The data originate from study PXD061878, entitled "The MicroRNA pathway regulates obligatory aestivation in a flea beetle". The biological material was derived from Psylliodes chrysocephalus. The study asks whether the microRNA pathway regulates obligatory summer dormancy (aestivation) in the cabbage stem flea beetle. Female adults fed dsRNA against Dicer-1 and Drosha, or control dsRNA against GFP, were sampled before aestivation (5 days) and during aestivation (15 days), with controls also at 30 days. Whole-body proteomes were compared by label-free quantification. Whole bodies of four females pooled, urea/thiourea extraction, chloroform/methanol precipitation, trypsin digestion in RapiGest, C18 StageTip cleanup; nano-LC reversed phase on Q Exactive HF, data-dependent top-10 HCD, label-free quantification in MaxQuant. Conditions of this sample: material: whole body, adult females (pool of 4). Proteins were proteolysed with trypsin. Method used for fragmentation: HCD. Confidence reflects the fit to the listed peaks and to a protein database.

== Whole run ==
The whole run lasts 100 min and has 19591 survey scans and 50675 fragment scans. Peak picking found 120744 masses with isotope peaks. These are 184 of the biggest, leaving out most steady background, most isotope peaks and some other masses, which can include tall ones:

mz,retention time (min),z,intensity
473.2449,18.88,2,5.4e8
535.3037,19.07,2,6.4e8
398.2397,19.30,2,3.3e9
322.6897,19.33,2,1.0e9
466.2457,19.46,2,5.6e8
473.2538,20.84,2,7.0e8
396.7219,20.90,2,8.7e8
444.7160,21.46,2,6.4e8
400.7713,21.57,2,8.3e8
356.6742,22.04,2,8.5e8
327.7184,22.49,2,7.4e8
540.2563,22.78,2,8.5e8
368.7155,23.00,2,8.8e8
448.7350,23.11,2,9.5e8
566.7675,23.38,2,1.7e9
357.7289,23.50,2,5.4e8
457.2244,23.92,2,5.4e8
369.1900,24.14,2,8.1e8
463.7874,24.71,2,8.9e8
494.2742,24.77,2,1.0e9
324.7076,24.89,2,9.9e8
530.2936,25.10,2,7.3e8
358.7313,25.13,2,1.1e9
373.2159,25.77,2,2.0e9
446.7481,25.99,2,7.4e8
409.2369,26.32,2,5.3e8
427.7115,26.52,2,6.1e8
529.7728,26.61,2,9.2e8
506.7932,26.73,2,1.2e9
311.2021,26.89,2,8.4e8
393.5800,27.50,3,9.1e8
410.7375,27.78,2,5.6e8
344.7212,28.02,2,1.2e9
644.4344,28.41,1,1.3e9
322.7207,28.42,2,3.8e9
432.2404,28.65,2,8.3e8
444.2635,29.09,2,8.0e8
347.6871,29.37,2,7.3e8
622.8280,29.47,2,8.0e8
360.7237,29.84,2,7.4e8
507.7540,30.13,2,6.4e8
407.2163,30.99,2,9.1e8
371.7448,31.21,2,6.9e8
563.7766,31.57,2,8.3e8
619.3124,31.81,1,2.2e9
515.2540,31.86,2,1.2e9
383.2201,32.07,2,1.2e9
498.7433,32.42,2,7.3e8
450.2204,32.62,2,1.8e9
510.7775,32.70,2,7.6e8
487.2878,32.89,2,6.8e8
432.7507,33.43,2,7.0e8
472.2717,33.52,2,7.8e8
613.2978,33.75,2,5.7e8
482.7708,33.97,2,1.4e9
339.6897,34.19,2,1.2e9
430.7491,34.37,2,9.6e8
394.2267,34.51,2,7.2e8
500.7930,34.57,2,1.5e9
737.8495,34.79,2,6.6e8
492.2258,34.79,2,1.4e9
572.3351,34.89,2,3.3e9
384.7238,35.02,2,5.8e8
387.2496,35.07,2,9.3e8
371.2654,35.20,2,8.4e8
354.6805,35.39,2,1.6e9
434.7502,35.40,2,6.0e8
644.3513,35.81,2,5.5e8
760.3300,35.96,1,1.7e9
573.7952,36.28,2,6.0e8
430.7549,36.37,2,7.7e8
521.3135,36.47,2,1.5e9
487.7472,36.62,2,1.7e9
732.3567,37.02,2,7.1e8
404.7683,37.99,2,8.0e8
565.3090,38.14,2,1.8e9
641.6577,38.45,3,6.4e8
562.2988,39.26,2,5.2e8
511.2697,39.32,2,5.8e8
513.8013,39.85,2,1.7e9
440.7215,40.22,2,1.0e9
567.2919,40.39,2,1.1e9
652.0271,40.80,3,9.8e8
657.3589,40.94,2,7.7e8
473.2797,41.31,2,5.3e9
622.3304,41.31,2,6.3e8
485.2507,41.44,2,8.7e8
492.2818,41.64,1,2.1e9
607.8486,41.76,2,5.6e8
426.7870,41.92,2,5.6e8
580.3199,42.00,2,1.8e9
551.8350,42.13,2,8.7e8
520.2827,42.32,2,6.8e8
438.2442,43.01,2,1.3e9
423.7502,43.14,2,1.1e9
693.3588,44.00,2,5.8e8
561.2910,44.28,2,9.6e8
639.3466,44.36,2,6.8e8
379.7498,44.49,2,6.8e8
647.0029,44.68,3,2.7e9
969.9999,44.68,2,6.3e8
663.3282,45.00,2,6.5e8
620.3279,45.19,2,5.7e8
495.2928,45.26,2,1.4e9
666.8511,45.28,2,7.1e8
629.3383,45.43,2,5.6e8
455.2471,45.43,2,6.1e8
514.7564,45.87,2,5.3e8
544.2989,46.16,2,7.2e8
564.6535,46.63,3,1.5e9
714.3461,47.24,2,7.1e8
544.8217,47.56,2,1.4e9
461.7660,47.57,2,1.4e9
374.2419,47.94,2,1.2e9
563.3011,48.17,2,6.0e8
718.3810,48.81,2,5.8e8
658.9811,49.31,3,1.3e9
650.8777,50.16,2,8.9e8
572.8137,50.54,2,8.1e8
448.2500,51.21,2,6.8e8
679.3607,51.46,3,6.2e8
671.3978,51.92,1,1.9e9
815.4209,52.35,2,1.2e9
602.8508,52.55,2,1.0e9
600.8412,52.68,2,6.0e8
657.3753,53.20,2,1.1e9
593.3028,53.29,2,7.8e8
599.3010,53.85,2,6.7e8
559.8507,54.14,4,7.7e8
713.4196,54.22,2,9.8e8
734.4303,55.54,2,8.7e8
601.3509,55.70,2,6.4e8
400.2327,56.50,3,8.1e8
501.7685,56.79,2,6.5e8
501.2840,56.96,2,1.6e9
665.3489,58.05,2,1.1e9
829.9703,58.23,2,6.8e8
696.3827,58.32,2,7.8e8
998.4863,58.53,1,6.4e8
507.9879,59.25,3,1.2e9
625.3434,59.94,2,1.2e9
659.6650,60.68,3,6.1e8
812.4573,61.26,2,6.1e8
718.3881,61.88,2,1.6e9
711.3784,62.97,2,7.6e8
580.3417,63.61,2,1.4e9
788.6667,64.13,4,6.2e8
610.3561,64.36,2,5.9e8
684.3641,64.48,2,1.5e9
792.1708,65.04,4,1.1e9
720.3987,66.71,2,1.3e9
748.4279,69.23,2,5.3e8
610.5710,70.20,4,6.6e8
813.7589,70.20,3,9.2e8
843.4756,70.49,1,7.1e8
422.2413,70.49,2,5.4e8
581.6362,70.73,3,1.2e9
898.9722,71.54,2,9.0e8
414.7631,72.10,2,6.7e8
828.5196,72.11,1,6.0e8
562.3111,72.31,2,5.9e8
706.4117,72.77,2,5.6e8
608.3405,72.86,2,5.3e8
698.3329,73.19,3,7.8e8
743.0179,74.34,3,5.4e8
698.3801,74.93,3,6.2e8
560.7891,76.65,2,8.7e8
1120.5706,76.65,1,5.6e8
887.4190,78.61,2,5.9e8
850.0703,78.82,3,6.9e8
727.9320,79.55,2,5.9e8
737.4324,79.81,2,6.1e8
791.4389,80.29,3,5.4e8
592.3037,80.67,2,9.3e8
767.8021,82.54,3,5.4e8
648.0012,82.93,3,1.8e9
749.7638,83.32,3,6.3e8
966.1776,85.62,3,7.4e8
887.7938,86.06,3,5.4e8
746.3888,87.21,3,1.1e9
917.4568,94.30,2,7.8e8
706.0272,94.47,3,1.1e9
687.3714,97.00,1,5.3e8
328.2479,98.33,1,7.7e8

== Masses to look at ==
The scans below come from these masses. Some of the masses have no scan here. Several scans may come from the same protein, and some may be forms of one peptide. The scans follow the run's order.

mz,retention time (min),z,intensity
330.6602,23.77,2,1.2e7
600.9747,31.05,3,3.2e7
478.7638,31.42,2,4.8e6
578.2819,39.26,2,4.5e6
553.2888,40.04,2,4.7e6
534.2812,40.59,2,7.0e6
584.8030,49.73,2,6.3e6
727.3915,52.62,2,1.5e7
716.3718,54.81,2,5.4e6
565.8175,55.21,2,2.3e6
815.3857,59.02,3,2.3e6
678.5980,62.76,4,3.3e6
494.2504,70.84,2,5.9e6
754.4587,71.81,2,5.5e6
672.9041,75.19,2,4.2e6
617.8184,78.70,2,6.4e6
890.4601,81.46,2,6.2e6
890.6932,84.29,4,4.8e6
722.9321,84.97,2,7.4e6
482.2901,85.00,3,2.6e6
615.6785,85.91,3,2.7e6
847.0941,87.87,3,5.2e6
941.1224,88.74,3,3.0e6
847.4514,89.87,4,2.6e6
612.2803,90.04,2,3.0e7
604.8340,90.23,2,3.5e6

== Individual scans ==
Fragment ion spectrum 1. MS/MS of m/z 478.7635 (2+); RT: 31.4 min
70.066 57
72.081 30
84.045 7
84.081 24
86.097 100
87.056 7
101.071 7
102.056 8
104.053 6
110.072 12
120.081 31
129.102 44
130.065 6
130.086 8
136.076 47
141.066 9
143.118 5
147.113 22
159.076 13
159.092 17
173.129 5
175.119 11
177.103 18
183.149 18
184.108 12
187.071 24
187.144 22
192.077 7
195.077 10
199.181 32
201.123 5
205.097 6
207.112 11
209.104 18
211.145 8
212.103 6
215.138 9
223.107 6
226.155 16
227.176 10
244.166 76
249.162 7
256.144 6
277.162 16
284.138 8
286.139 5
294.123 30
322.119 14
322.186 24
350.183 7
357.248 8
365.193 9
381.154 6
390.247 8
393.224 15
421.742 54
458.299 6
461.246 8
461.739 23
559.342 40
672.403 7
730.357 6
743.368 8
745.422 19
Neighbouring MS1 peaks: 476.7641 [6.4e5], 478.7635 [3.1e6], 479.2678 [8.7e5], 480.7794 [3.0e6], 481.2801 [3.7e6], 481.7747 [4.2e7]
Fragment ions:
70.066 → imm(P)
84.081 → imm(K-NH3)
86.097 → imm(L/I)
87.056 → a1
129.102 → y1-H2O
130.086 → y1-NH3
147.113 → y1
159.092 → imm(W)
184.108 → a2
195.077 → b2-NH3
212.103 → b2
226.155 → y2-H2O
244.166 → y2
357.248 → y3
381.154 → b3-NH3
421.742 → y7++
458.299 → y4
559.342 → y5
745.422 → y6
Proposed sequence: NPWTTLPK
Assignment confidence: confident
Other contenders: none close

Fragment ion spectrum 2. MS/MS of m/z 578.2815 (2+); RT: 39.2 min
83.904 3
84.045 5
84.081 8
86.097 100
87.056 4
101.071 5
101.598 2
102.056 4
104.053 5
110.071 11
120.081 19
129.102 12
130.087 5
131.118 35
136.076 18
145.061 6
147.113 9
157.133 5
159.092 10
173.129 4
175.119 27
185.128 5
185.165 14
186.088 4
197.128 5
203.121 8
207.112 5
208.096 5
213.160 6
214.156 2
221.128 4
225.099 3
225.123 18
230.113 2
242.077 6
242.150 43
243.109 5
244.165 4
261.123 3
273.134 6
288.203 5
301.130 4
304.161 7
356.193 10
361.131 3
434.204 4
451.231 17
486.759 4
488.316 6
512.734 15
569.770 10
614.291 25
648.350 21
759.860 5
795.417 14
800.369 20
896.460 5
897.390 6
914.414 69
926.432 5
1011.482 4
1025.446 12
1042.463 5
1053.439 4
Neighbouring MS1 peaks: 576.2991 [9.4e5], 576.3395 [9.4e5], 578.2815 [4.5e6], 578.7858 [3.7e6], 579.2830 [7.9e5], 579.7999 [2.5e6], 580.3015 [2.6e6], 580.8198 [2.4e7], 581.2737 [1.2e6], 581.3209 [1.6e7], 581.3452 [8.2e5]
Fragment ions:
84.045 → imm(E-H2O)
86.097 → imm(L/I)
87.056 → imm(N)
101.071 → imm(Q)
102.056 → imm(E)
120.081 → imm(F)
136.076 → imm(Y)
159.092 → imm(W)
175.119 → y1
214.156 → a2
225.123 → b2-NH3
242.150 → b2
243.109 → internal QN
273.134 → internal NW-CO
301.130 → internal NW
304.161 → y2
356.193 → b3
434.204 → y3-NH3
451.231 → y3
512.734 → y7-H2O++
569.770 → parent-NH3++
614.291 → y4
800.369 → y5
897.390 → y6-NH3
914.414 → y6
1025.446 → y7-NH3
1042.463 → y7
Proposed sequence: LQNWYFER
Assignment confidence: confident
Other contenders: none close

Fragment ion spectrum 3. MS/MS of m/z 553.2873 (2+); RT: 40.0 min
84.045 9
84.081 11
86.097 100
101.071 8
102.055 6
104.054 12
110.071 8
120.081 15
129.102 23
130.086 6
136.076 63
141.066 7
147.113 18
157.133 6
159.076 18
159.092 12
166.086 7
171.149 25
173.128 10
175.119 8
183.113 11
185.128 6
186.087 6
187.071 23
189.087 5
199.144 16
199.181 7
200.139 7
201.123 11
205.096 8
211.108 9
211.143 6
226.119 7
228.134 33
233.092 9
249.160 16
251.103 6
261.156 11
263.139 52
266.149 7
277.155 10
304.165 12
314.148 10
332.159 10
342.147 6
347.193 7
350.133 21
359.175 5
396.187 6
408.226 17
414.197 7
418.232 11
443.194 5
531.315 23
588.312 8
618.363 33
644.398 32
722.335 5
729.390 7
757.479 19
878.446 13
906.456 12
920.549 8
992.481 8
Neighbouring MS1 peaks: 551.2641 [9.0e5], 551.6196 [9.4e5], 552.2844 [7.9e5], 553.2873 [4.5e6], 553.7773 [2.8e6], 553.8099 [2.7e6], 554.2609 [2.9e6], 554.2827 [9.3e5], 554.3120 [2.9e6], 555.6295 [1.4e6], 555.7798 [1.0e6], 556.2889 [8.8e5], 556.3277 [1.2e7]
Fragment ions:
84.045 → imm(E-H2O)
84.081 → imm(K-NH3)
86.097 → imm(L/I)
102.055 → imm(E)
104.054 → imm(M)
120.081 → imm(F)
129.102 → y1-H2O
130.086 → y1-NH3
147.113 → y1
200.139 → a2
211.108 → b2-NH3
228.134 → b2
261.156 → y2
342.147 → b3-NH3
359.175 → b3
408.226 → y3
618.363 → y5
729.390 → y6-H2O
878.446 → y7
992.481 → y8
Proposed sequence: INMEPIFNK
Assignment confidence: confident
Other contenders: none close
Looks chimeric with: GEYLILAAEK, 2+, precursor 553.81. Ions: b2 187.071, y3 347.193, b3 350.133, y4 418.232, y5 531.315, y6 644.398, y7 757.479, y8 920.549

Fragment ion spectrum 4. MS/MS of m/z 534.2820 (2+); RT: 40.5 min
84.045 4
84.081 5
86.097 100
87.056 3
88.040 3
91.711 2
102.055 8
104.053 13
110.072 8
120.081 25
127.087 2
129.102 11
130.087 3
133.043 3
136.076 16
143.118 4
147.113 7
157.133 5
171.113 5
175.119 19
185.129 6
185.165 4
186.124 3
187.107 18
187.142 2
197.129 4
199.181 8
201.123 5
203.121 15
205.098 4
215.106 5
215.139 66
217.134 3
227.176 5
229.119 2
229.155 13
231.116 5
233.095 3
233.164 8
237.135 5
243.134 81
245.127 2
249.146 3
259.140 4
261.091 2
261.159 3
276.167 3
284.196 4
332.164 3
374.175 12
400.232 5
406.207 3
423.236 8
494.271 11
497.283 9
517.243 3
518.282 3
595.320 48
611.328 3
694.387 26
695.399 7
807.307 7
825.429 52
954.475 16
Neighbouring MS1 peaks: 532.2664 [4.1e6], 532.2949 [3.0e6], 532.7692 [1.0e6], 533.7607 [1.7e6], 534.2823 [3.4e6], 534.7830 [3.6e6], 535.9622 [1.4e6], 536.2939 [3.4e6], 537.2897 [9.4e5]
Fragment ions:
84.045 → imm(E-H2O)
86.097 → imm(L/I)
102.055 → imm(E)
104.053 → imm(M)
120.081 → imm(F)
175.119 → y1
201.123 → internal VT
203.121 → internal MV-CO
215.139 → a2
231.116 → internal MV
233.095 → internal EM-CO
243.134 → b2
259.140 → y2-NH3
261.091 → internal EM
276.167 → y2
332.164 → internal MVT
374.175 → b3
406.207 → y3-NH3
423.236 → y3
494.271 → y4
595.320 → y5
694.387 → y6
825.429 → y7
954.475 → y8
Proposed sequence: IEMVTAFTR
Assignment confidence: confident
Other contenders: none close

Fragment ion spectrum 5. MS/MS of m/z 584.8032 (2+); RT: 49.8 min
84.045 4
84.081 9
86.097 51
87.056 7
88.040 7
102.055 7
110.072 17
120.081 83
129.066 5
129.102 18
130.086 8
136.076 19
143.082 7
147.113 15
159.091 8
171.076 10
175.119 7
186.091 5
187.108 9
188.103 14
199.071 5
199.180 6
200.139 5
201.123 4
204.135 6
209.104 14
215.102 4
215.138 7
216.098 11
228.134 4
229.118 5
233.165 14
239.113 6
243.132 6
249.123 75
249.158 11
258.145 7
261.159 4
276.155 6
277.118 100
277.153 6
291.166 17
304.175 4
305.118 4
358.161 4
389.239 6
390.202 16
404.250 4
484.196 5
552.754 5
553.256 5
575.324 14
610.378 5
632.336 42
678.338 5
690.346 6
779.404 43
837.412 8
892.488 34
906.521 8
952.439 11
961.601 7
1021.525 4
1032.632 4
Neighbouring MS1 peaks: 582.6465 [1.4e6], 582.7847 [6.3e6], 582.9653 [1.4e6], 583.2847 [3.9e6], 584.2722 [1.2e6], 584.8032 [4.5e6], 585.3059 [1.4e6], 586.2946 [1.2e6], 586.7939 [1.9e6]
Fragment ions:
84.045 → imm(E-H2O)
84.081 → imm(K-NH3)
86.097 → imm(L/I)
87.056 → imm(N)
102.055 → imm(E)
120.081 → imm(F)
129.102 → y1-H2O
130.086 → y1-NH3
147.113 → y1
187.108 → y2-NH3
200.139 → internal NI-CO
201.123 → internal IS
204.135 → y2
215.138 → internal EL-CO
228.134 → internal NI
233.165 → internal LF-CO
243.132 → internal EL
249.123 → a2
258.145 → internal ISG
261.159 → internal LF
277.118 → b2
291.166 → y3
390.202 → b3
404.250 → y4
632.336 → y7
779.404 → y8
892.488 → y9
1021.525 → y10
Proposed sequence: FELFGGNISGK
Assignment confidence: confident
Other contenders: none close
Looks chimeric with: NTDFDWLEK, 2+, precursor 584.27. Ions: b2 216.098, y2 276.155, y3 389.239, y5 690.346, y6 837.412, y7 952.439

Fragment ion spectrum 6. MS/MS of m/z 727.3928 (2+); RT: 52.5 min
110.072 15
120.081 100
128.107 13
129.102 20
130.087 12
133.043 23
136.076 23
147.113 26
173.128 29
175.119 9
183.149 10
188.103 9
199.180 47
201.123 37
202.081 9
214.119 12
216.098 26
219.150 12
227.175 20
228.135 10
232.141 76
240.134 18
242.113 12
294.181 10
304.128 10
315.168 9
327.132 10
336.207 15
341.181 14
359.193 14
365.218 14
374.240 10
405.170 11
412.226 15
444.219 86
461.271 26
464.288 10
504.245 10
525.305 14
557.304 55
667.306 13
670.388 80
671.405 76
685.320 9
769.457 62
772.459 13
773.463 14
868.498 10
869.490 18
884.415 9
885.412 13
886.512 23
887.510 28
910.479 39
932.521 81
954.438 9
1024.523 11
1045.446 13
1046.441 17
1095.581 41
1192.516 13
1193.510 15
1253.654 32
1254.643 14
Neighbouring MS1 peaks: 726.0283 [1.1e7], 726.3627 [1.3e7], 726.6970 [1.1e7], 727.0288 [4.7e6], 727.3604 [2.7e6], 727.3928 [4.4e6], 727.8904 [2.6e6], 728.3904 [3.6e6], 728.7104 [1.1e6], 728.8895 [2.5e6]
Fragment ions:
136.076 → imm(Y)
173.128 → a2
175.119 → y1
199.180 → internal LL-CO
201.123 → b2
227.175 → internal LL
232.141 → y2
240.134 → b3-H2O
327.132 → internal YY
341.181 → b4-H2O
359.193 → b4
444.219 → y4
504.245 → b5-H2O
557.304 → y5
667.306 → b6-H2O
670.388 → y6
685.320 → b6
769.457 → y7
932.521 → y8
1095.581 → y9
1253.654 → y11
Proposed sequence: VTGTYYVLLPDGR
Assignment confidence: probable
Other contenders: none close
Looks chimeric with: VDNTNPYWVAFK, 2+, precursor 727.36. Ions: y1 147.113, y2 294.181, y3 365.218, y4 464.288, y7 910.479, y8 1024.523

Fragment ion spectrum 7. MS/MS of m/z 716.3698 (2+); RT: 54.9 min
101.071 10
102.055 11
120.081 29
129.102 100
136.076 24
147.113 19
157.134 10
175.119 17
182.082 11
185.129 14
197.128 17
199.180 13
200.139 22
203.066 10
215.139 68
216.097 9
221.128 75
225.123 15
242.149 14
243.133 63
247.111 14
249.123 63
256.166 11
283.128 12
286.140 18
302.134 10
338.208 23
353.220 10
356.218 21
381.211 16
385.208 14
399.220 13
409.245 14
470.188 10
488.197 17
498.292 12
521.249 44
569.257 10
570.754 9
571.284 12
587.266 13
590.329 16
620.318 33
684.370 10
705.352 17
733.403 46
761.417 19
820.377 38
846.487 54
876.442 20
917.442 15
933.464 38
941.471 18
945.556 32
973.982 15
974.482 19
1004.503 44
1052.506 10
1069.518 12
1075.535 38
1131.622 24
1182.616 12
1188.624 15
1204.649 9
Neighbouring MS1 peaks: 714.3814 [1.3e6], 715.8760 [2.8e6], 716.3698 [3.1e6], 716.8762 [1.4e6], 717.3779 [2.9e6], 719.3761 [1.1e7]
Fragment ions:
101.071 → imm(Q)
102.055 → imm(E)
120.081 → imm(F)
129.102 → y1-H2O
136.076 → imm(Y)
147.113 → y1
221.128 → a2
249.123 → b2
571.284 → y4
684.370 → y5
941.471 → y7
974.482 → b8
1052.506 → y8-NH3
1069.518 → y8
1182.616 → y9
Proposed sequence: TFLQEQLNFYK via the M+1 peak
Assignment confidence: probable
Other contenders: none close

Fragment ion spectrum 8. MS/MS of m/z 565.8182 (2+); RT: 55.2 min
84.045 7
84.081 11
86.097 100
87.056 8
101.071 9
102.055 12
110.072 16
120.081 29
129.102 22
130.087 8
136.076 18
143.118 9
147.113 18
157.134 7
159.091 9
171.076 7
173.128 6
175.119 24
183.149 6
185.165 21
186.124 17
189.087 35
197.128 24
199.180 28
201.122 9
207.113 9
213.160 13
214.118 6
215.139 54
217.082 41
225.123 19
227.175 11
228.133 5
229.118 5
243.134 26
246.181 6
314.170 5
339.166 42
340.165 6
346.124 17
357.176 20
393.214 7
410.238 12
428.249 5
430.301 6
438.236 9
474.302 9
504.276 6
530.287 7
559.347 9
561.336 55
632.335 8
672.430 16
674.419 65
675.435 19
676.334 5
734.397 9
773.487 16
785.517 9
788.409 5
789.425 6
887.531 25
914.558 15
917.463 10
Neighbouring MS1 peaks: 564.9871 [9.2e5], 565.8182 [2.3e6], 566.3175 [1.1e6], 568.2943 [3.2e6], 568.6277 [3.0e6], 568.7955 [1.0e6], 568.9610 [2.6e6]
Fragment ions:
84.045 → imm(E-H2O)
84.081 → imm(K-NH3)
86.097 → imm(L/I)
102.055 → imm(E)
129.102 → y1-H2O
130.087 → y1-NH3
147.113 → y1
189.087 → a2
217.082 → b2
246.181 → y2
314.170 → internal LEA
346.124 → b3
430.301 → y4
559.347 → y5
672.430 → y6
785.517 → y7
914.558 → y8
Proposed sequence: SEELLEALVK
Assignment confidence: confident
Other contenders: none close

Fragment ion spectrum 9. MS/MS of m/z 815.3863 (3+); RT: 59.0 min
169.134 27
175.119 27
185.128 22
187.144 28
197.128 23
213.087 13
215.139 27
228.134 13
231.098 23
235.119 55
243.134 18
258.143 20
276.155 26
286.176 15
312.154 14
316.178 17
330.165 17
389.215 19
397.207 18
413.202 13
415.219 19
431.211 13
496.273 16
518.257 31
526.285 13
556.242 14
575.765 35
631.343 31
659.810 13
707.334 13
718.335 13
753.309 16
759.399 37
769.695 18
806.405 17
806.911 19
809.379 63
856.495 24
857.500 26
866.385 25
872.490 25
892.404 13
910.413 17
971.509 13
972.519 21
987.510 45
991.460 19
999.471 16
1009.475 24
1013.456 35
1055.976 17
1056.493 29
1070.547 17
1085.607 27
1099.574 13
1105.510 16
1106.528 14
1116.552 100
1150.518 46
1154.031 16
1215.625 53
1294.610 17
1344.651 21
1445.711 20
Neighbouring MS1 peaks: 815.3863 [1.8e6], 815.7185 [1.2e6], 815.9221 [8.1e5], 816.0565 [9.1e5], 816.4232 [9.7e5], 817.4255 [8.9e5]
Fragment ions:
235.119 → b2
258.143 → y2-H2O
276.155 → y2
316.178 → b3-H2O
575.765 → y9++
707.334 → b12-H2O++
718.335 → y11++
753.309 → y6
769.695 → y19+++
809.379 → parent-H2O+++
866.385 → y7
892.404 → b8-H2O
910.413 → b8
991.460 → b9-H2O
1009.475 → b9
1013.456 → y8
1055.976 → y17++
1105.510 → y18++
1150.518 → y9
1154.031 → y19++
1294.610 → b11
Proposed sequence: HPVLSTC(cam)DVWVHFLTC(cam)TDEK
Assignment confidence: confident
Other contenders: none close

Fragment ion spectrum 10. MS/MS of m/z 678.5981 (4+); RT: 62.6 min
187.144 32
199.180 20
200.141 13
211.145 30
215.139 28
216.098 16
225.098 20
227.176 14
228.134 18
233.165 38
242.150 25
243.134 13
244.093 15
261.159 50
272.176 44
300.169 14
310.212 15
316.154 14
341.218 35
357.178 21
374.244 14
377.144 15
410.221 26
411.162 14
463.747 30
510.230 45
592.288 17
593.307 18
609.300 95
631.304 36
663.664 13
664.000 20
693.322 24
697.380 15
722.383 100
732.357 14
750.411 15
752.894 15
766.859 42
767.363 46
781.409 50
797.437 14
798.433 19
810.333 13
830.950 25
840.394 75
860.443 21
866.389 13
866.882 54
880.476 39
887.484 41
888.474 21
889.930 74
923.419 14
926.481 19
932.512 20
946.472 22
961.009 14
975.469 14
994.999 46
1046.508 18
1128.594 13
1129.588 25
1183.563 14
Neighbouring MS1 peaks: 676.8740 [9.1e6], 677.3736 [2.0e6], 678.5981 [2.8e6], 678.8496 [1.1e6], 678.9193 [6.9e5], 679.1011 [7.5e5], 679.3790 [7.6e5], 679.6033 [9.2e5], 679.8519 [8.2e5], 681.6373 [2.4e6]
Fragment ions:
211.145 → internal LP
225.098 → b2
310.212 → internal VLP
316.154 → y5++
410.221 → b8++
411.162 → b4
510.230 → b5
592.288 → y10++
609.300 → b6
631.304 → y5
663.664 → y17+++
664.000 → y17+++ isotope
693.322 → y12++
722.383 → b7
732.357 → y6
766.859 → y13++
767.363 → y13++ isotope
840.394 → y14++
860.443 → y7
889.930 → y15++
932.512 → b9
946.472 → y16++
975.469 → y8
994.999 → y17++
1046.508 → y9
1183.563 → y10
Proposed sequence: SHADVVLPLVFFAMHADKTPETER via the M+1 peak
Assignment confidence: confident
Other contenders: none close

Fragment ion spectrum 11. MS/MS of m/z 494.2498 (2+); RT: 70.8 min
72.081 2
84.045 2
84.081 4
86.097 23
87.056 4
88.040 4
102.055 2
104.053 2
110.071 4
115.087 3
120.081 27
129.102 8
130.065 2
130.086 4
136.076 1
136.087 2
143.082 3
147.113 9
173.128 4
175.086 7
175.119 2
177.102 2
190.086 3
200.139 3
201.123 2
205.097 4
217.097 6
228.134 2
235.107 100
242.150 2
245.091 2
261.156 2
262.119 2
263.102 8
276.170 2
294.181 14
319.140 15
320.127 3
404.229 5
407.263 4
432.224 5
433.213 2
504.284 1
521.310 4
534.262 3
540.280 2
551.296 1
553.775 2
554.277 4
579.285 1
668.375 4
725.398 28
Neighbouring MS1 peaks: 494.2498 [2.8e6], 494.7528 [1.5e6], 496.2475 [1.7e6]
Fragment ions:
84.081 → imm(K-NH3)
86.097 → imm(L/I)
87.056 → imm(N)
88.040 → a1
120.081 → imm(F)
129.102 → y1-H2O
130.086 → y1-NH3
147.113 → y1
177.102 → internal FG-CO
200.139 → internal NI-CO
205.097 → internal FG
228.134 → internal NI
235.107 → a2
245.091 → b2-H2O
261.156 → y4++
262.119 → internal FN
263.102 → b2
276.170 → y2-H2O
294.181 → y2
319.140 → internal GFN
320.127 → b3
407.263 → y3
432.224 → internal GFNI
504.284 → y4-NH3
521.310 → y4
668.375 → y5
725.398 → y6
Proposed sequence: DFGFNIFK
Assignment confidence: confident
Other contenders: none close

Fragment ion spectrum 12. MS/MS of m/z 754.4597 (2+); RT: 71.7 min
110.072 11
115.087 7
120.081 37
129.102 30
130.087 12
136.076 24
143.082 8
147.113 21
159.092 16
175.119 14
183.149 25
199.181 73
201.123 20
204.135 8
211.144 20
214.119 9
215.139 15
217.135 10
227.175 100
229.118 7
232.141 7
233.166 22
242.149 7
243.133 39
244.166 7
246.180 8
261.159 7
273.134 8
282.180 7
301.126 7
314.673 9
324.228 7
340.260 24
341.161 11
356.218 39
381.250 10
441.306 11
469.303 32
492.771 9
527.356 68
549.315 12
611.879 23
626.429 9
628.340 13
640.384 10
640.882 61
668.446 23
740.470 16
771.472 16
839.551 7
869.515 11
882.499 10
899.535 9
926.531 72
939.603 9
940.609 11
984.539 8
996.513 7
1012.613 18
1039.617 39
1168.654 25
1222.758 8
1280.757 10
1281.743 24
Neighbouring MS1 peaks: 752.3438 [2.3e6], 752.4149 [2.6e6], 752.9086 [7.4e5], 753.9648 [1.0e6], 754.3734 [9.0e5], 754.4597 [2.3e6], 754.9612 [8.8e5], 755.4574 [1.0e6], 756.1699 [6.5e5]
Fragment ions:
129.102 → y1-H2O
130.087 → y1-NH3
147.113 → y1
199.181 → a2
214.119 → internal NV
215.139 → internal LE-CO
227.175 → b2
243.133 → internal LE
246.180 → y2
282.180 → internal PAL
340.260 → b3
356.218 → internal LLE
381.250 → internal VPAL
441.306 → a4
469.303 → b4
527.356 → y5
626.429 → y6
740.470 → y7
869.515 → y8
882.499 → b8
926.531 → y9
1039.617 → y10
1168.654 → y11
1281.743 → y12
Proposed sequence: LLLELGENVPALVK
Assignment confidence: confident
Other contenders: none close

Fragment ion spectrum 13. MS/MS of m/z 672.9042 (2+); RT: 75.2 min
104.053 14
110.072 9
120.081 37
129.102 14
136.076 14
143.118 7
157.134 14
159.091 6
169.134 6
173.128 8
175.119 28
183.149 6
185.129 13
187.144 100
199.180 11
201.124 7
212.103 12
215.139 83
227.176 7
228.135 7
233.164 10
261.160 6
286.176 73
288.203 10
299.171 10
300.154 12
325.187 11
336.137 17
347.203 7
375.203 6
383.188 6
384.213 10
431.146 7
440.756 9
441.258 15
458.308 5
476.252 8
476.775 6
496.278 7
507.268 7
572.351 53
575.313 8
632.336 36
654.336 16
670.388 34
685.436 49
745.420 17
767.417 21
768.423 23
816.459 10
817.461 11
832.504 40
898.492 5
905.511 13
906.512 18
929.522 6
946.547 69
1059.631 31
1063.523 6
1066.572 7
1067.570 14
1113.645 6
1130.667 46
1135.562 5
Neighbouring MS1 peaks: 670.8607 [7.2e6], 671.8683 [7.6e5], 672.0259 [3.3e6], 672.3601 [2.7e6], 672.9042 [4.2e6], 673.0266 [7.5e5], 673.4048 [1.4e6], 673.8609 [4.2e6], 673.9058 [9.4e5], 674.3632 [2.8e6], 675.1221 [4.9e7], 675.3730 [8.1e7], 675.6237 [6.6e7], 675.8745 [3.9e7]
Fragment ions:
120.081 → imm(F)
157.134 → internal LA-CO
175.119 → y1
185.129 → internal LA
187.144 → a2
199.180 → internal II-CO
215.139 → b2
227.176 → internal II
228.135 → internal LN
233.164 → internal FI-CO
261.160 → internal FI
286.176 → b3
288.203 → y2
299.171 → internal ALN
375.203 → internal LNF
496.278 → b5-NH3
572.351 → y5
685.436 → y6
832.504 → y7
929.522 → y8-NH3
946.547 → y8
1059.631 → y9
1113.645 → y10-NH3
1130.667 → y10
Proposed sequence: TLALNFIGNIIR
Assignment confidence: confident
Other contenders: none close
Looks chimeric with: HQAVAFLLADMAIGVETAR, 3+, precursor 671.69. Ions: y3 347.203, b5 507.268, y5 575.313, y6 632.336, b6 654.336, y7 745.420, b7 767.417, y8 816.459, b10 1066.572

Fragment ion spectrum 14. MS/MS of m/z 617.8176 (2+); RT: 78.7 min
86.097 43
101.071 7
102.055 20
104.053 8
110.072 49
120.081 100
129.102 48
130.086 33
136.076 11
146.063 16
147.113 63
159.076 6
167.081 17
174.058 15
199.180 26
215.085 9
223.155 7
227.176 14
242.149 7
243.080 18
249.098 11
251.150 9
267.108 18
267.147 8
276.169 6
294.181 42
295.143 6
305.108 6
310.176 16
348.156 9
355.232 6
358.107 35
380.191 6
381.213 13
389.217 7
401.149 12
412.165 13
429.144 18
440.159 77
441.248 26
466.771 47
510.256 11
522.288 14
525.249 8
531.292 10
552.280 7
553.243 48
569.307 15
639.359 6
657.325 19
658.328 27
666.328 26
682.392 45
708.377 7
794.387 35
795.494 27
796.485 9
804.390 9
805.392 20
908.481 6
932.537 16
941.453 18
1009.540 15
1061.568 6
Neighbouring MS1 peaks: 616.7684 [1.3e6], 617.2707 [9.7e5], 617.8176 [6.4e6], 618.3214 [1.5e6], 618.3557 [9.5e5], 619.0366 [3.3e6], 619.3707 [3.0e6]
Fragment ions: no ion series assigned
Proposed sequence: no reliable match

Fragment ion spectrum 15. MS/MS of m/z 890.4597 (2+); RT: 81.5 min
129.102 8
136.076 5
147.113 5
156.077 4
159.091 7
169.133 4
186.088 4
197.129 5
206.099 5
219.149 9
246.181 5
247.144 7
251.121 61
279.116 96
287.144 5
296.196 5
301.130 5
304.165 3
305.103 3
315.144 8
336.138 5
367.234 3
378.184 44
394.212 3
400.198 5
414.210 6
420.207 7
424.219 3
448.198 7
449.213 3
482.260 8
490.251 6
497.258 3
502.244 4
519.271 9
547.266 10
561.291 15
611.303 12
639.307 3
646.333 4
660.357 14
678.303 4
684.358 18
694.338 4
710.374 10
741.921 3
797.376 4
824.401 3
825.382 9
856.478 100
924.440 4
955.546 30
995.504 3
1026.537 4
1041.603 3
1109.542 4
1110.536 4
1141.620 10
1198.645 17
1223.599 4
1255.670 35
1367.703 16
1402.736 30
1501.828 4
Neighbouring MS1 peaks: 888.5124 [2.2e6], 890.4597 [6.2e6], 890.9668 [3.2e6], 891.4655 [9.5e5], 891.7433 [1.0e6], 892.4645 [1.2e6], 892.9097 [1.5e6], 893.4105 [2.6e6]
Fragment ions:
129.102 → y1-H2O
147.113 → y1
159.091 → imm(W)
169.133 → internal VP-CO
197.129 → internal VP
219.149 → internal FV-CO
246.181 → y2
247.144 → internal FV
251.121 → a2
279.116 → b2
296.196 → internal VPV
301.130 → internal GGW
304.165 → internal VFG
367.234 → internal PVVA
378.184 → b3
394.212 → internal FVF
400.198 → internal GGWV
448.198 → internal FGGW
482.260 → internal PVVAD
490.251 → y4
561.291 → y5
611.303 → internal PVVADE
660.357 → y6
797.376 → a7
825.382 → b7
856.478 → y8
924.440 → b8
955.546 → y9
1141.620 → y10
1198.645 → y11
1255.670 → y12
1402.736 → y13
Proposed sequence: MFVFGGWVPVVADEVK
Assignment confidence: confident
Other contenders: none close

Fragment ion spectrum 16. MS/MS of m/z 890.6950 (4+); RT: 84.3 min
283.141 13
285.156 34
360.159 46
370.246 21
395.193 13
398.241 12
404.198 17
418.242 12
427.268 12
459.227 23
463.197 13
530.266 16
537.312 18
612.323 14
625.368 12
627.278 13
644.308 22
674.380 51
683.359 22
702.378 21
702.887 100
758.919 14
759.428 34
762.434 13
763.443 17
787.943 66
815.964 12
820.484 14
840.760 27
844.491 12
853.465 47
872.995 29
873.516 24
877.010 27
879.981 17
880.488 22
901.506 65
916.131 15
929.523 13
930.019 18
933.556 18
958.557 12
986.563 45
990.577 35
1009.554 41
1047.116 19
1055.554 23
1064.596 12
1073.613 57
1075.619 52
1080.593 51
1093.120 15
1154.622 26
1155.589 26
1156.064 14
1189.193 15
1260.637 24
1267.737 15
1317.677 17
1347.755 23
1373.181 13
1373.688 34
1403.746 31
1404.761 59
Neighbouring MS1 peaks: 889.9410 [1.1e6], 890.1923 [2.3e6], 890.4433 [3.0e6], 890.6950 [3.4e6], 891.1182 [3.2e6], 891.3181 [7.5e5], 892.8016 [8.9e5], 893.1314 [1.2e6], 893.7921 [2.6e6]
Fragment ions:
283.141 → internal ANP
285.156 → internal VAN
360.159 → b3
395.193 → internal PAPE
459.227 → b4
530.266 → b5
537.312 → y9++
625.368 → y5
627.278 → b6-NH3
644.308 → b6
702.378 → y12++
758.919 → y13++
759.428 → y13++ isotope
762.434 → y6
763.443 → y6 isotope
879.981 → y15++
880.488 → y15++ isotope
929.523 → y16++
930.019 → y16++ isotope
958.557 → y8-H2O
1073.613 → y9
1373.181 → y23++
1373.688 → y23++ isotope
1403.746 → y12
1404.761 → y12 isotope
Proposed sequence: DLMVANPAPEPLC(cam)C(cam)MVELIGC(cam)LPTLHEHVLK via the M+3 peak
Assignment confidence: probable
Other contenders: none close

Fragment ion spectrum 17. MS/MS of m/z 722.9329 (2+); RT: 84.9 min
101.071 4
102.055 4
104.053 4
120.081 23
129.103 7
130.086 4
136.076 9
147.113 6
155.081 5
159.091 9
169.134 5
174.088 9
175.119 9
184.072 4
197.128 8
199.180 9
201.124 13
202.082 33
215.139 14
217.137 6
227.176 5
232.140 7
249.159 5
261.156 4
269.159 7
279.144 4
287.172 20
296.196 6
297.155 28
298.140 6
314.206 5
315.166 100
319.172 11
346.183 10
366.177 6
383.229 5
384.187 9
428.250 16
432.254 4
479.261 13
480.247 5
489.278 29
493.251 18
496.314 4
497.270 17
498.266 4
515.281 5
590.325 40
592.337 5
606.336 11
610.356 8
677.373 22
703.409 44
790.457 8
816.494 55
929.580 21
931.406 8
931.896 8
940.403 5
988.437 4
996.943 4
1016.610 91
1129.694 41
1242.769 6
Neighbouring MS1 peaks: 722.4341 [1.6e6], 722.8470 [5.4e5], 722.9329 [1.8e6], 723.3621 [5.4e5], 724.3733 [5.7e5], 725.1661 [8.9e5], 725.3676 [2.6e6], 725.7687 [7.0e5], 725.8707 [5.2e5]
Fragment ions:
174.088 → a2
175.119 → y1
184.072 → b2-H2O
197.128 → internal LT-H2O
199.180 → internal LI-CO
201.124 → internal SL
202.082 → b2
215.139 → internal LT
227.176 → internal LI
232.140 → y2
287.172 → a3
296.196 → internal SLI-H2O
297.155 → b3-H2O
298.140 → b3-NH3
314.206 → internal SLI
315.166 → b3
319.172 → y3
428.250 → b4
432.254 → y4
489.278 → y5
497.270 → b5-H2O
515.281 → b5
590.325 → y6
610.356 → b6-H2O
703.409 → y7
816.494 → y8
929.580 → y9
1016.610 → y10
1129.694 → y11
1242.769 → y12
Proposed sequence: NSLISILLTGLSGR via the M+1 peak
Assignment confidence: confident
Other contenders: none close

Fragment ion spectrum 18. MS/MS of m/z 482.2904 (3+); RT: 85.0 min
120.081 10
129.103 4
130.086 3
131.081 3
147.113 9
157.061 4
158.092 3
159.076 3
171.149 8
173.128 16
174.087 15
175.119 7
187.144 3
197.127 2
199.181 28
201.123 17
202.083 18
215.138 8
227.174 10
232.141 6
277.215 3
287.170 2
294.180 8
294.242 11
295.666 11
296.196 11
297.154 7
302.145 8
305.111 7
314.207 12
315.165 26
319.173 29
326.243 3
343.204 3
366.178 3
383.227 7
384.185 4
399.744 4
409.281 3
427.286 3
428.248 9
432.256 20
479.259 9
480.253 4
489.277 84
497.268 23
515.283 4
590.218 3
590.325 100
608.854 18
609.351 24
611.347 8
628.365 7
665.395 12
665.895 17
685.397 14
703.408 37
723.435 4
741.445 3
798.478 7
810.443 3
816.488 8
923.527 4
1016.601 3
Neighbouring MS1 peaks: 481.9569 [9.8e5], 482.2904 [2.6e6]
Fragment ions:
131.081 → internal TG-CO
158.092 → y1-NH3
159.076 → internal TG
173.128 → internal SL-CO
174.087 → a2
175.119 → y1
187.144 → internal LT-CO
197.127 → internal LT-H2O
199.181 → internal LI-CO
201.123 → internal SL
202.083 → b2
215.138 → internal LT
227.174 → internal LI
232.141 → y2
287.170 → a3
295.666 → y6++
296.196 → internal SLI-H2O
297.154 → b3-H2O
302.145 → y3-NH3
314.207 → internal SLI
315.165 → b3
319.173 → y3
343.204 → y7-H2O++
399.744 → y8-H2O++
428.248 → b4
432.256 → y4
489.277 → y5
497.268 → b5-H2O
515.283 → b5
590.325 → y6
611.347 → b6-NH3
628.365 → b6
685.397 → y7-H2O
703.408 → y7
723.435 → b7-H2O
741.445 → b7
798.478 → y8-H2O
816.488 → y8
1016.601 → y10
Proposed sequence: NSLISILLTGLSGR via the M+1 peak
Assignment confidence: confident
Other contenders: none close

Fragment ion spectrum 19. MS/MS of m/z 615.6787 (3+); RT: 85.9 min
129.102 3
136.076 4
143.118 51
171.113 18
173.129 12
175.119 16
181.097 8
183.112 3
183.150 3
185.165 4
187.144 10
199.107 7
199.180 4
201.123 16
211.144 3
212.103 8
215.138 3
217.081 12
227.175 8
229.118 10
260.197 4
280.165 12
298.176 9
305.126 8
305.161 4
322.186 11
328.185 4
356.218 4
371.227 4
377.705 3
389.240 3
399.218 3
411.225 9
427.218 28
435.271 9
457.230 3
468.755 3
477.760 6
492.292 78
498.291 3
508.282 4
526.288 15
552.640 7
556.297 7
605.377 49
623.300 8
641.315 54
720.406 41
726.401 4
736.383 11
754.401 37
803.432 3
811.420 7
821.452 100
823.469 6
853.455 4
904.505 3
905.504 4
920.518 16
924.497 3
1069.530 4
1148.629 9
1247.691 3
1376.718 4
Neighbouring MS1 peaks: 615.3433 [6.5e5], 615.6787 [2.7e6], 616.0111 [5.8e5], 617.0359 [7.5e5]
Fragment ions:
143.118 → a2
171.113 → b2
173.129 → internal TV-CO
175.119 → y1
181.097 → internal PT-H2O
183.112 → internal TV-H2O
183.150 → internal IP-CO
199.107 → internal PT
201.123 → internal TV
211.144 → internal IP
217.081 → internal TD
229.118 → internal VE
280.165 → internal PTV-H2O
298.176 → internal PTV
305.161 → y2-NH3
322.186 → y2
328.185 → internal VEV
411.225 → y7++
427.218 → internal PTVE
435.271 → y3
457.230 → internal EVDL
492.292 → y4
526.288 → y14+++
605.377 → y5
641.315 → internal PTVEVD
720.406 → y6
803.432 → y7-H2O
811.420 → b8
821.452 → y7
920.518 → y8
924.497 → b9
1148.629 → y10
1247.691 → y11
1376.718 → y12
Proposed sequence: GIPTVEVDLVTDLGLFR via the M+1 peak
Assignment confidence: confident
Other contenders: none close

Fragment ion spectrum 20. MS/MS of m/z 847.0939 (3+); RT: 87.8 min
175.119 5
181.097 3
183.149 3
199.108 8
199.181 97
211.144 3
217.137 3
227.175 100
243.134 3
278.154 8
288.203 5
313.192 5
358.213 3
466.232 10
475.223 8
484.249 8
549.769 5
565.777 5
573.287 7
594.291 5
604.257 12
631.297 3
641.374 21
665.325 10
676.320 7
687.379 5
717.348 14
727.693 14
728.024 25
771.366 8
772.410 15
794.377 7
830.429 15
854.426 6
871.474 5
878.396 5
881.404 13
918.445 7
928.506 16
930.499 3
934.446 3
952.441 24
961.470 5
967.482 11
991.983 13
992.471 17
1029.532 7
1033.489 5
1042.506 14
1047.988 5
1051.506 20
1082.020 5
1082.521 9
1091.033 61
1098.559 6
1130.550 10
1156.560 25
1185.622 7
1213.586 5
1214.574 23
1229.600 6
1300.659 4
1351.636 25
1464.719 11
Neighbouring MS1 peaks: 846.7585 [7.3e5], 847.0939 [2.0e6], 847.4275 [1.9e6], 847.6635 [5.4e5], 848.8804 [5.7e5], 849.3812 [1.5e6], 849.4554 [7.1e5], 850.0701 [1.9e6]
Fragment ions:
181.097 → y3-H2O++
199.108 → internal PT
199.181 → a2
227.175 → b2
243.134 → internal EI
278.154 → y2
358.213 → b3
466.232 → y4
475.223 → internal PTFE
594.291 → y5
665.325 → y6
676.320 → y12++
717.348 → internal PTFEEI
727.693 → y19+++
728.024 → y19+++ isotope
771.366 → y20+++
794.377 → y7
881.404 → y8
918.445 → y16++
952.441 → y9
961.470 → b8
991.983 → y17++
1033.489 → y10-H2O
1042.506 → y18++
1051.506 → y10
1082.020 → y19-H2O++
1082.521 → y19-NH3++
1091.033 → y19++
1156.560 → y20++
1214.574 → y11
1351.636 → y12
1464.719 → y13
Proposed sequence: IIMPTFEEIIHYVASEAQSTMK via the M+1 peak
Assignment confidence: confident
Other contenders: none close

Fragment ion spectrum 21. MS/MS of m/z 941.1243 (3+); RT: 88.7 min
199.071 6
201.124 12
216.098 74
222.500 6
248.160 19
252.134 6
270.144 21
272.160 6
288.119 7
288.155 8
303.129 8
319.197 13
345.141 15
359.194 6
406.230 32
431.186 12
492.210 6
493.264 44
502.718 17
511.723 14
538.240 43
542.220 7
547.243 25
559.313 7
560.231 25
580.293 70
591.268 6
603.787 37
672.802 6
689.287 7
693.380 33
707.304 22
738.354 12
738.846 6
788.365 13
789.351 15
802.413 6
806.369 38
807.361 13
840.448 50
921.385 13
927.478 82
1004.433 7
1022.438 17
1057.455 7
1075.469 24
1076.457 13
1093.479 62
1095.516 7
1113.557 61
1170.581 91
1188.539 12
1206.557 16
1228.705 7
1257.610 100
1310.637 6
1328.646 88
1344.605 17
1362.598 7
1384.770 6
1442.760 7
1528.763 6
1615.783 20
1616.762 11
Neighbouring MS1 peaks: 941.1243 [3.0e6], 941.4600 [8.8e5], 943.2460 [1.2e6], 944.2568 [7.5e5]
Fragment ions:
199.071 → b2-NH3
201.124 → internal IS
216.098 → b2
248.160 → y2
270.144 → internal ISS-H2O
272.160 → internal AIS
288.119 → internal DTA
288.155 → internal ISS
303.129 → b3
319.197 → y3
345.141 → internal SQE
359.194 → internal AISS
406.230 → y4
431.186 → b4
492.210 → internal SQEF
493.264 → y5
542.220 → b5-H2O
560.231 → b5
580.293 → y6
689.287 → b6-H2O
693.380 → y7
707.304 → b6
788.365 → b7-H2O
789.351 → b7-NH3
806.369 → b7
840.448 → y8
921.385 → b8
927.478 → y9
1004.433 → b9-H2O
1022.438 → b9
1075.469 → b10-H2O
1076.457 → b10-NH3
1093.479 → b10
1113.557 → y10
1170.581 → y11
1188.539 → b11-H2O
1206.557 → b11
1257.610 → y12
1310.637 → y13-H2O
1328.646 → y13
1362.598 → b13-H2O
1528.763 → y15
1615.783 → y16
Proposed sequence: SQSQEFVDTAISSLASGWSFLSSSATK
Assignment confidence: confident
Other contenders: none close

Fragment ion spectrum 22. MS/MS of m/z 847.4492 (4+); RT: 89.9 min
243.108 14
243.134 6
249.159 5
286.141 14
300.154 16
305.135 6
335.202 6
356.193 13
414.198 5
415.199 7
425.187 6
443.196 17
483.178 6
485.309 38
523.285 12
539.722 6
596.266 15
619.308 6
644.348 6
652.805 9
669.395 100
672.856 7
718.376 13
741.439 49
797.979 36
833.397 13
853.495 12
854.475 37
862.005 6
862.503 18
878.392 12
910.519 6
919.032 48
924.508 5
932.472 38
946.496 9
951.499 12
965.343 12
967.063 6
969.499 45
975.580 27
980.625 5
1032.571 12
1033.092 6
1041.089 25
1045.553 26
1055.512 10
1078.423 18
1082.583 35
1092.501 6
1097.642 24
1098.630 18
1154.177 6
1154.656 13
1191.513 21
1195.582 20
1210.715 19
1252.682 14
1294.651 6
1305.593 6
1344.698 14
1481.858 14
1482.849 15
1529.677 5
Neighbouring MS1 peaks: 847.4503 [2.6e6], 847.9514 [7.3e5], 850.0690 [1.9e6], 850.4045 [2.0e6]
Fragment ions:
286.141 → b3
356.193 → internal LNQ
741.439 → y14++
797.979 → y15++
853.495 → y16-NH3++
862.005 → y16++
862.503 → y16++ isotope
910.519 → y17-NH3++
919.032 → y17++
965.343 → b9
967.063 → y18-NH3++
975.580 → y18++
980.625 → y9
1032.571 → y19-NH3++
1041.089 → y19++
1078.423 → b10
1097.642 → y20++
1154.177 → y21++
1191.513 → b11
1210.715 → y11
1481.858 → y14
1482.849 → y14 isotope
Proposed sequence: AVDSSAC(cam)NC(cam)LLLMLNQIGTITESIKAHLLAK via the M+2 peak
Assignment confidence: probable
Other contenders: none close

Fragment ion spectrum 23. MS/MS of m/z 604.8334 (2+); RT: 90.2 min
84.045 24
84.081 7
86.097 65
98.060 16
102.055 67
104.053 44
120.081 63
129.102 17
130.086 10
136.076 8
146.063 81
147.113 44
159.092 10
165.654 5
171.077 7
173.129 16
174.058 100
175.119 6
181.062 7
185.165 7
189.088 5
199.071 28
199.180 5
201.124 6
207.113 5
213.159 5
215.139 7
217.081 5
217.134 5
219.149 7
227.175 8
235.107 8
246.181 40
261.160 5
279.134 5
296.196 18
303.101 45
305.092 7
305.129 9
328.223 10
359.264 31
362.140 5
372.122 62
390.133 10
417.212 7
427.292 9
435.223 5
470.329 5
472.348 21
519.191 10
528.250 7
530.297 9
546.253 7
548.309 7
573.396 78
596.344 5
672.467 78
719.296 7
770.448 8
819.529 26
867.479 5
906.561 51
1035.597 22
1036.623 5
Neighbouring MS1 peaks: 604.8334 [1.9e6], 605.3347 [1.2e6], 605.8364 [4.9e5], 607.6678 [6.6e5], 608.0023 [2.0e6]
Fragment ions:
84.045 → imm(E-H2O)
84.081 → imm(K-NH3)
86.097 → imm(L/I)
102.055 → imm(E)
104.053 → imm(M)
120.081 → imm(F)
129.102 → y1-H2O
130.086 → y1-NH3
146.063 → a1
147.113 → y1
173.129 → internal VT-CO
174.058 → b1
185.165 → internal IV-CO
189.088 → internal ES-CO
199.071 → internal ES-H2O
199.180 → internal LI-CO
201.124 → internal VT
207.113 → internal SF-CO
213.159 → internal IV
215.139 → internal TL
217.081 → internal ES
227.175 → internal LI
235.107 → internal SF
246.181 → y2
303.101 → b2
328.223 → y6-NH3++
359.264 → y3
362.140 → a3
372.122 → b3-H2O
390.133 → b3
427.292 → internal VTLI
435.223 → internal SFVT
472.348 → y4
519.191 → b4-H2O
573.396 → y5
672.467 → y6
819.529 → y7
906.561 → y8
1035.597 → y9
Proposed sequence: (ac)-MESFVTLIVK
Assignment confidence: confident
Other contenders: none close

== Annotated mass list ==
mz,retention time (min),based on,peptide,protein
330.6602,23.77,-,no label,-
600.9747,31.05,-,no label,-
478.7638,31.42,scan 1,NPWTTLPK,Proteasome-associated protein ECM29 homolog (A0A9P0D5U3)
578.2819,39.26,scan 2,LQNWYFER,Proteasome-associated protein ECM29 homolog (A0A9P0D5U3)
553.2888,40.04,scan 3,INMEPIFNK,Activator of Hsp90 ATPase AHSA1-like N-terminal domain-containing protein (A0A9P0D0A2)
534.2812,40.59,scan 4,IEMVTAFTR,Activator of Hsp90 ATPase AHSA1-like N-terminal domain-containing protein (A0A9P0D0A2)
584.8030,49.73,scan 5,FELFGGNISGK,Activator of Hsp90 ATPase AHSA1-like N-terminal domain-containing protein (A0A9P0D0A2)
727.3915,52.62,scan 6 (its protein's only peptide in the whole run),VTGTYYVLLPDGR,Uncharacterized protein (A0A9P0CLK8) (rests on one peptide)
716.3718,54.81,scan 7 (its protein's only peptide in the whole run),TFLQEQLNFYK via the M+1 peak,Sorting nexin (A0A9P0G5F1) (rests on one peptide)
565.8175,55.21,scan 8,SEELLEALVK,Proteasome-associated protein ECM29 homolog (A0A9P0D5U3)
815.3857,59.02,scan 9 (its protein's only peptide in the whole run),HPVLSTC(cam)DVWVHFLTC(cam)TDEK,Sorting nexin (A0A9P0G5F1) (rests on one peptide)
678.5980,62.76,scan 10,SHADVVLPLVFFAMHADKTPETER via the M+1 peak,Proteasome-associated protein ECM29 homolog (A0A9P0D5U3)
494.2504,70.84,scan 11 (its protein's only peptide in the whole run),DFGFNIFK,SAP domain-containing protein (A0A9P0GG65) (rests on one peptide)
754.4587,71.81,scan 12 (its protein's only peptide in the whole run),LLLELGENVPALVK,Vacuolar protein sorting-associated protein 16 homolog (A0A9P0CZL6) (rests on one peptide)
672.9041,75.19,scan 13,TLALNFIGNIIR,Proteasome-associated protein ECM29 homolog (A0A9P0D5U3)
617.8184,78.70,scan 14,no label,-
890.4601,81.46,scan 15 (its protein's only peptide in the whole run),MFVFGGWVPVVADEVK,Fibronectin type-III domain-containing protein (A0A9P0CJL8) (rests on one peptide)
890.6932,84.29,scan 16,DLMVANPAPEPLC(cam)C(cam)MVELIGC(cam)LPTLHEHVLK via the M+3 peak,Proteasome-associated protein ECM29 homolog (A0A9P0D5U3)
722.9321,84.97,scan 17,NSLISILLTGLSGR via the M+1 peak,Proteasome-associated protein ECM29 homolog (A0A9P0D5U3)
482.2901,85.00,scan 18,NSLISILLTGLSGR via the M+1 peak,Proteasome-associated protein ECM29 homolog (A0A9P0D5U3)
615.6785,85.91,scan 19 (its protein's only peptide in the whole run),GIPTVEVDLVTDLGLFR via the M+1 peak,Enolase (A0A9P0D6B8) (rests on one peptide)
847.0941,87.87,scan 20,IIMPTFEEIIHYVASEAQSTMK via the M+1 peak,Proteasome-associated protein ECM29 homolog (A0A9P0D5U3)
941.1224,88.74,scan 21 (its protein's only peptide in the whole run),SQSQEFVDTAISSLASGWSFLSSSATK,ADP-ribosylation factor GTPase-activating protein 1 (A0A9P0CJV9) (rests on one peptide)
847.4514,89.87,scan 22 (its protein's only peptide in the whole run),AVDSSAC(cam)NC(cam)LLLMLNQIGTITESIKAHLLAK via the M+2 peak,Enolase (A0A9P0D6B8) (rests on one peptide)
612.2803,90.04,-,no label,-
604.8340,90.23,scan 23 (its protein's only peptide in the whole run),(ac)-MESFVTLIVK,Ubiquitin-like domain-containing protein (A0A9P0CQX5) (rests on one peptide)

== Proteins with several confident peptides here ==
- Scans 1, 2, 8, 10, 13, 16, 17, 18 and 20: 8 peptides of Proteasome-associated protein ECM29 homolog (PSYICH_LOCUS12830, A0A9P0D5U3). These scans cover residues 348-359, 538-559, 642-672, 899-906, 999-1008, 1427-1434, 1460-1483 and 1550-1563 of its 1813 residues.
- Scans 3, 4 and 5: 3 peptides of Activator of Hsp90 ATPase AHSA1-like N-terminal domain-containing protein (PSYICH_LOCUS10457, A0A9P0D0A2). These scans cover residues 191-199, 233-241 and 254-264 of its 342 residues.
- Scans 7 and 9: 2 peptides of Sorting nexin (PSYICH_LOCUS1600, A0A9P0G5F1). These scans cover residues 285-304 and 510-520 of its 534 residues.
- Scans 19 and 22: 2 peptides of Enolase (PSYICH_LOCUS12125, A0A9P0D6B8). These scans cover residues 26-42 and 340-370 of its 441 residues.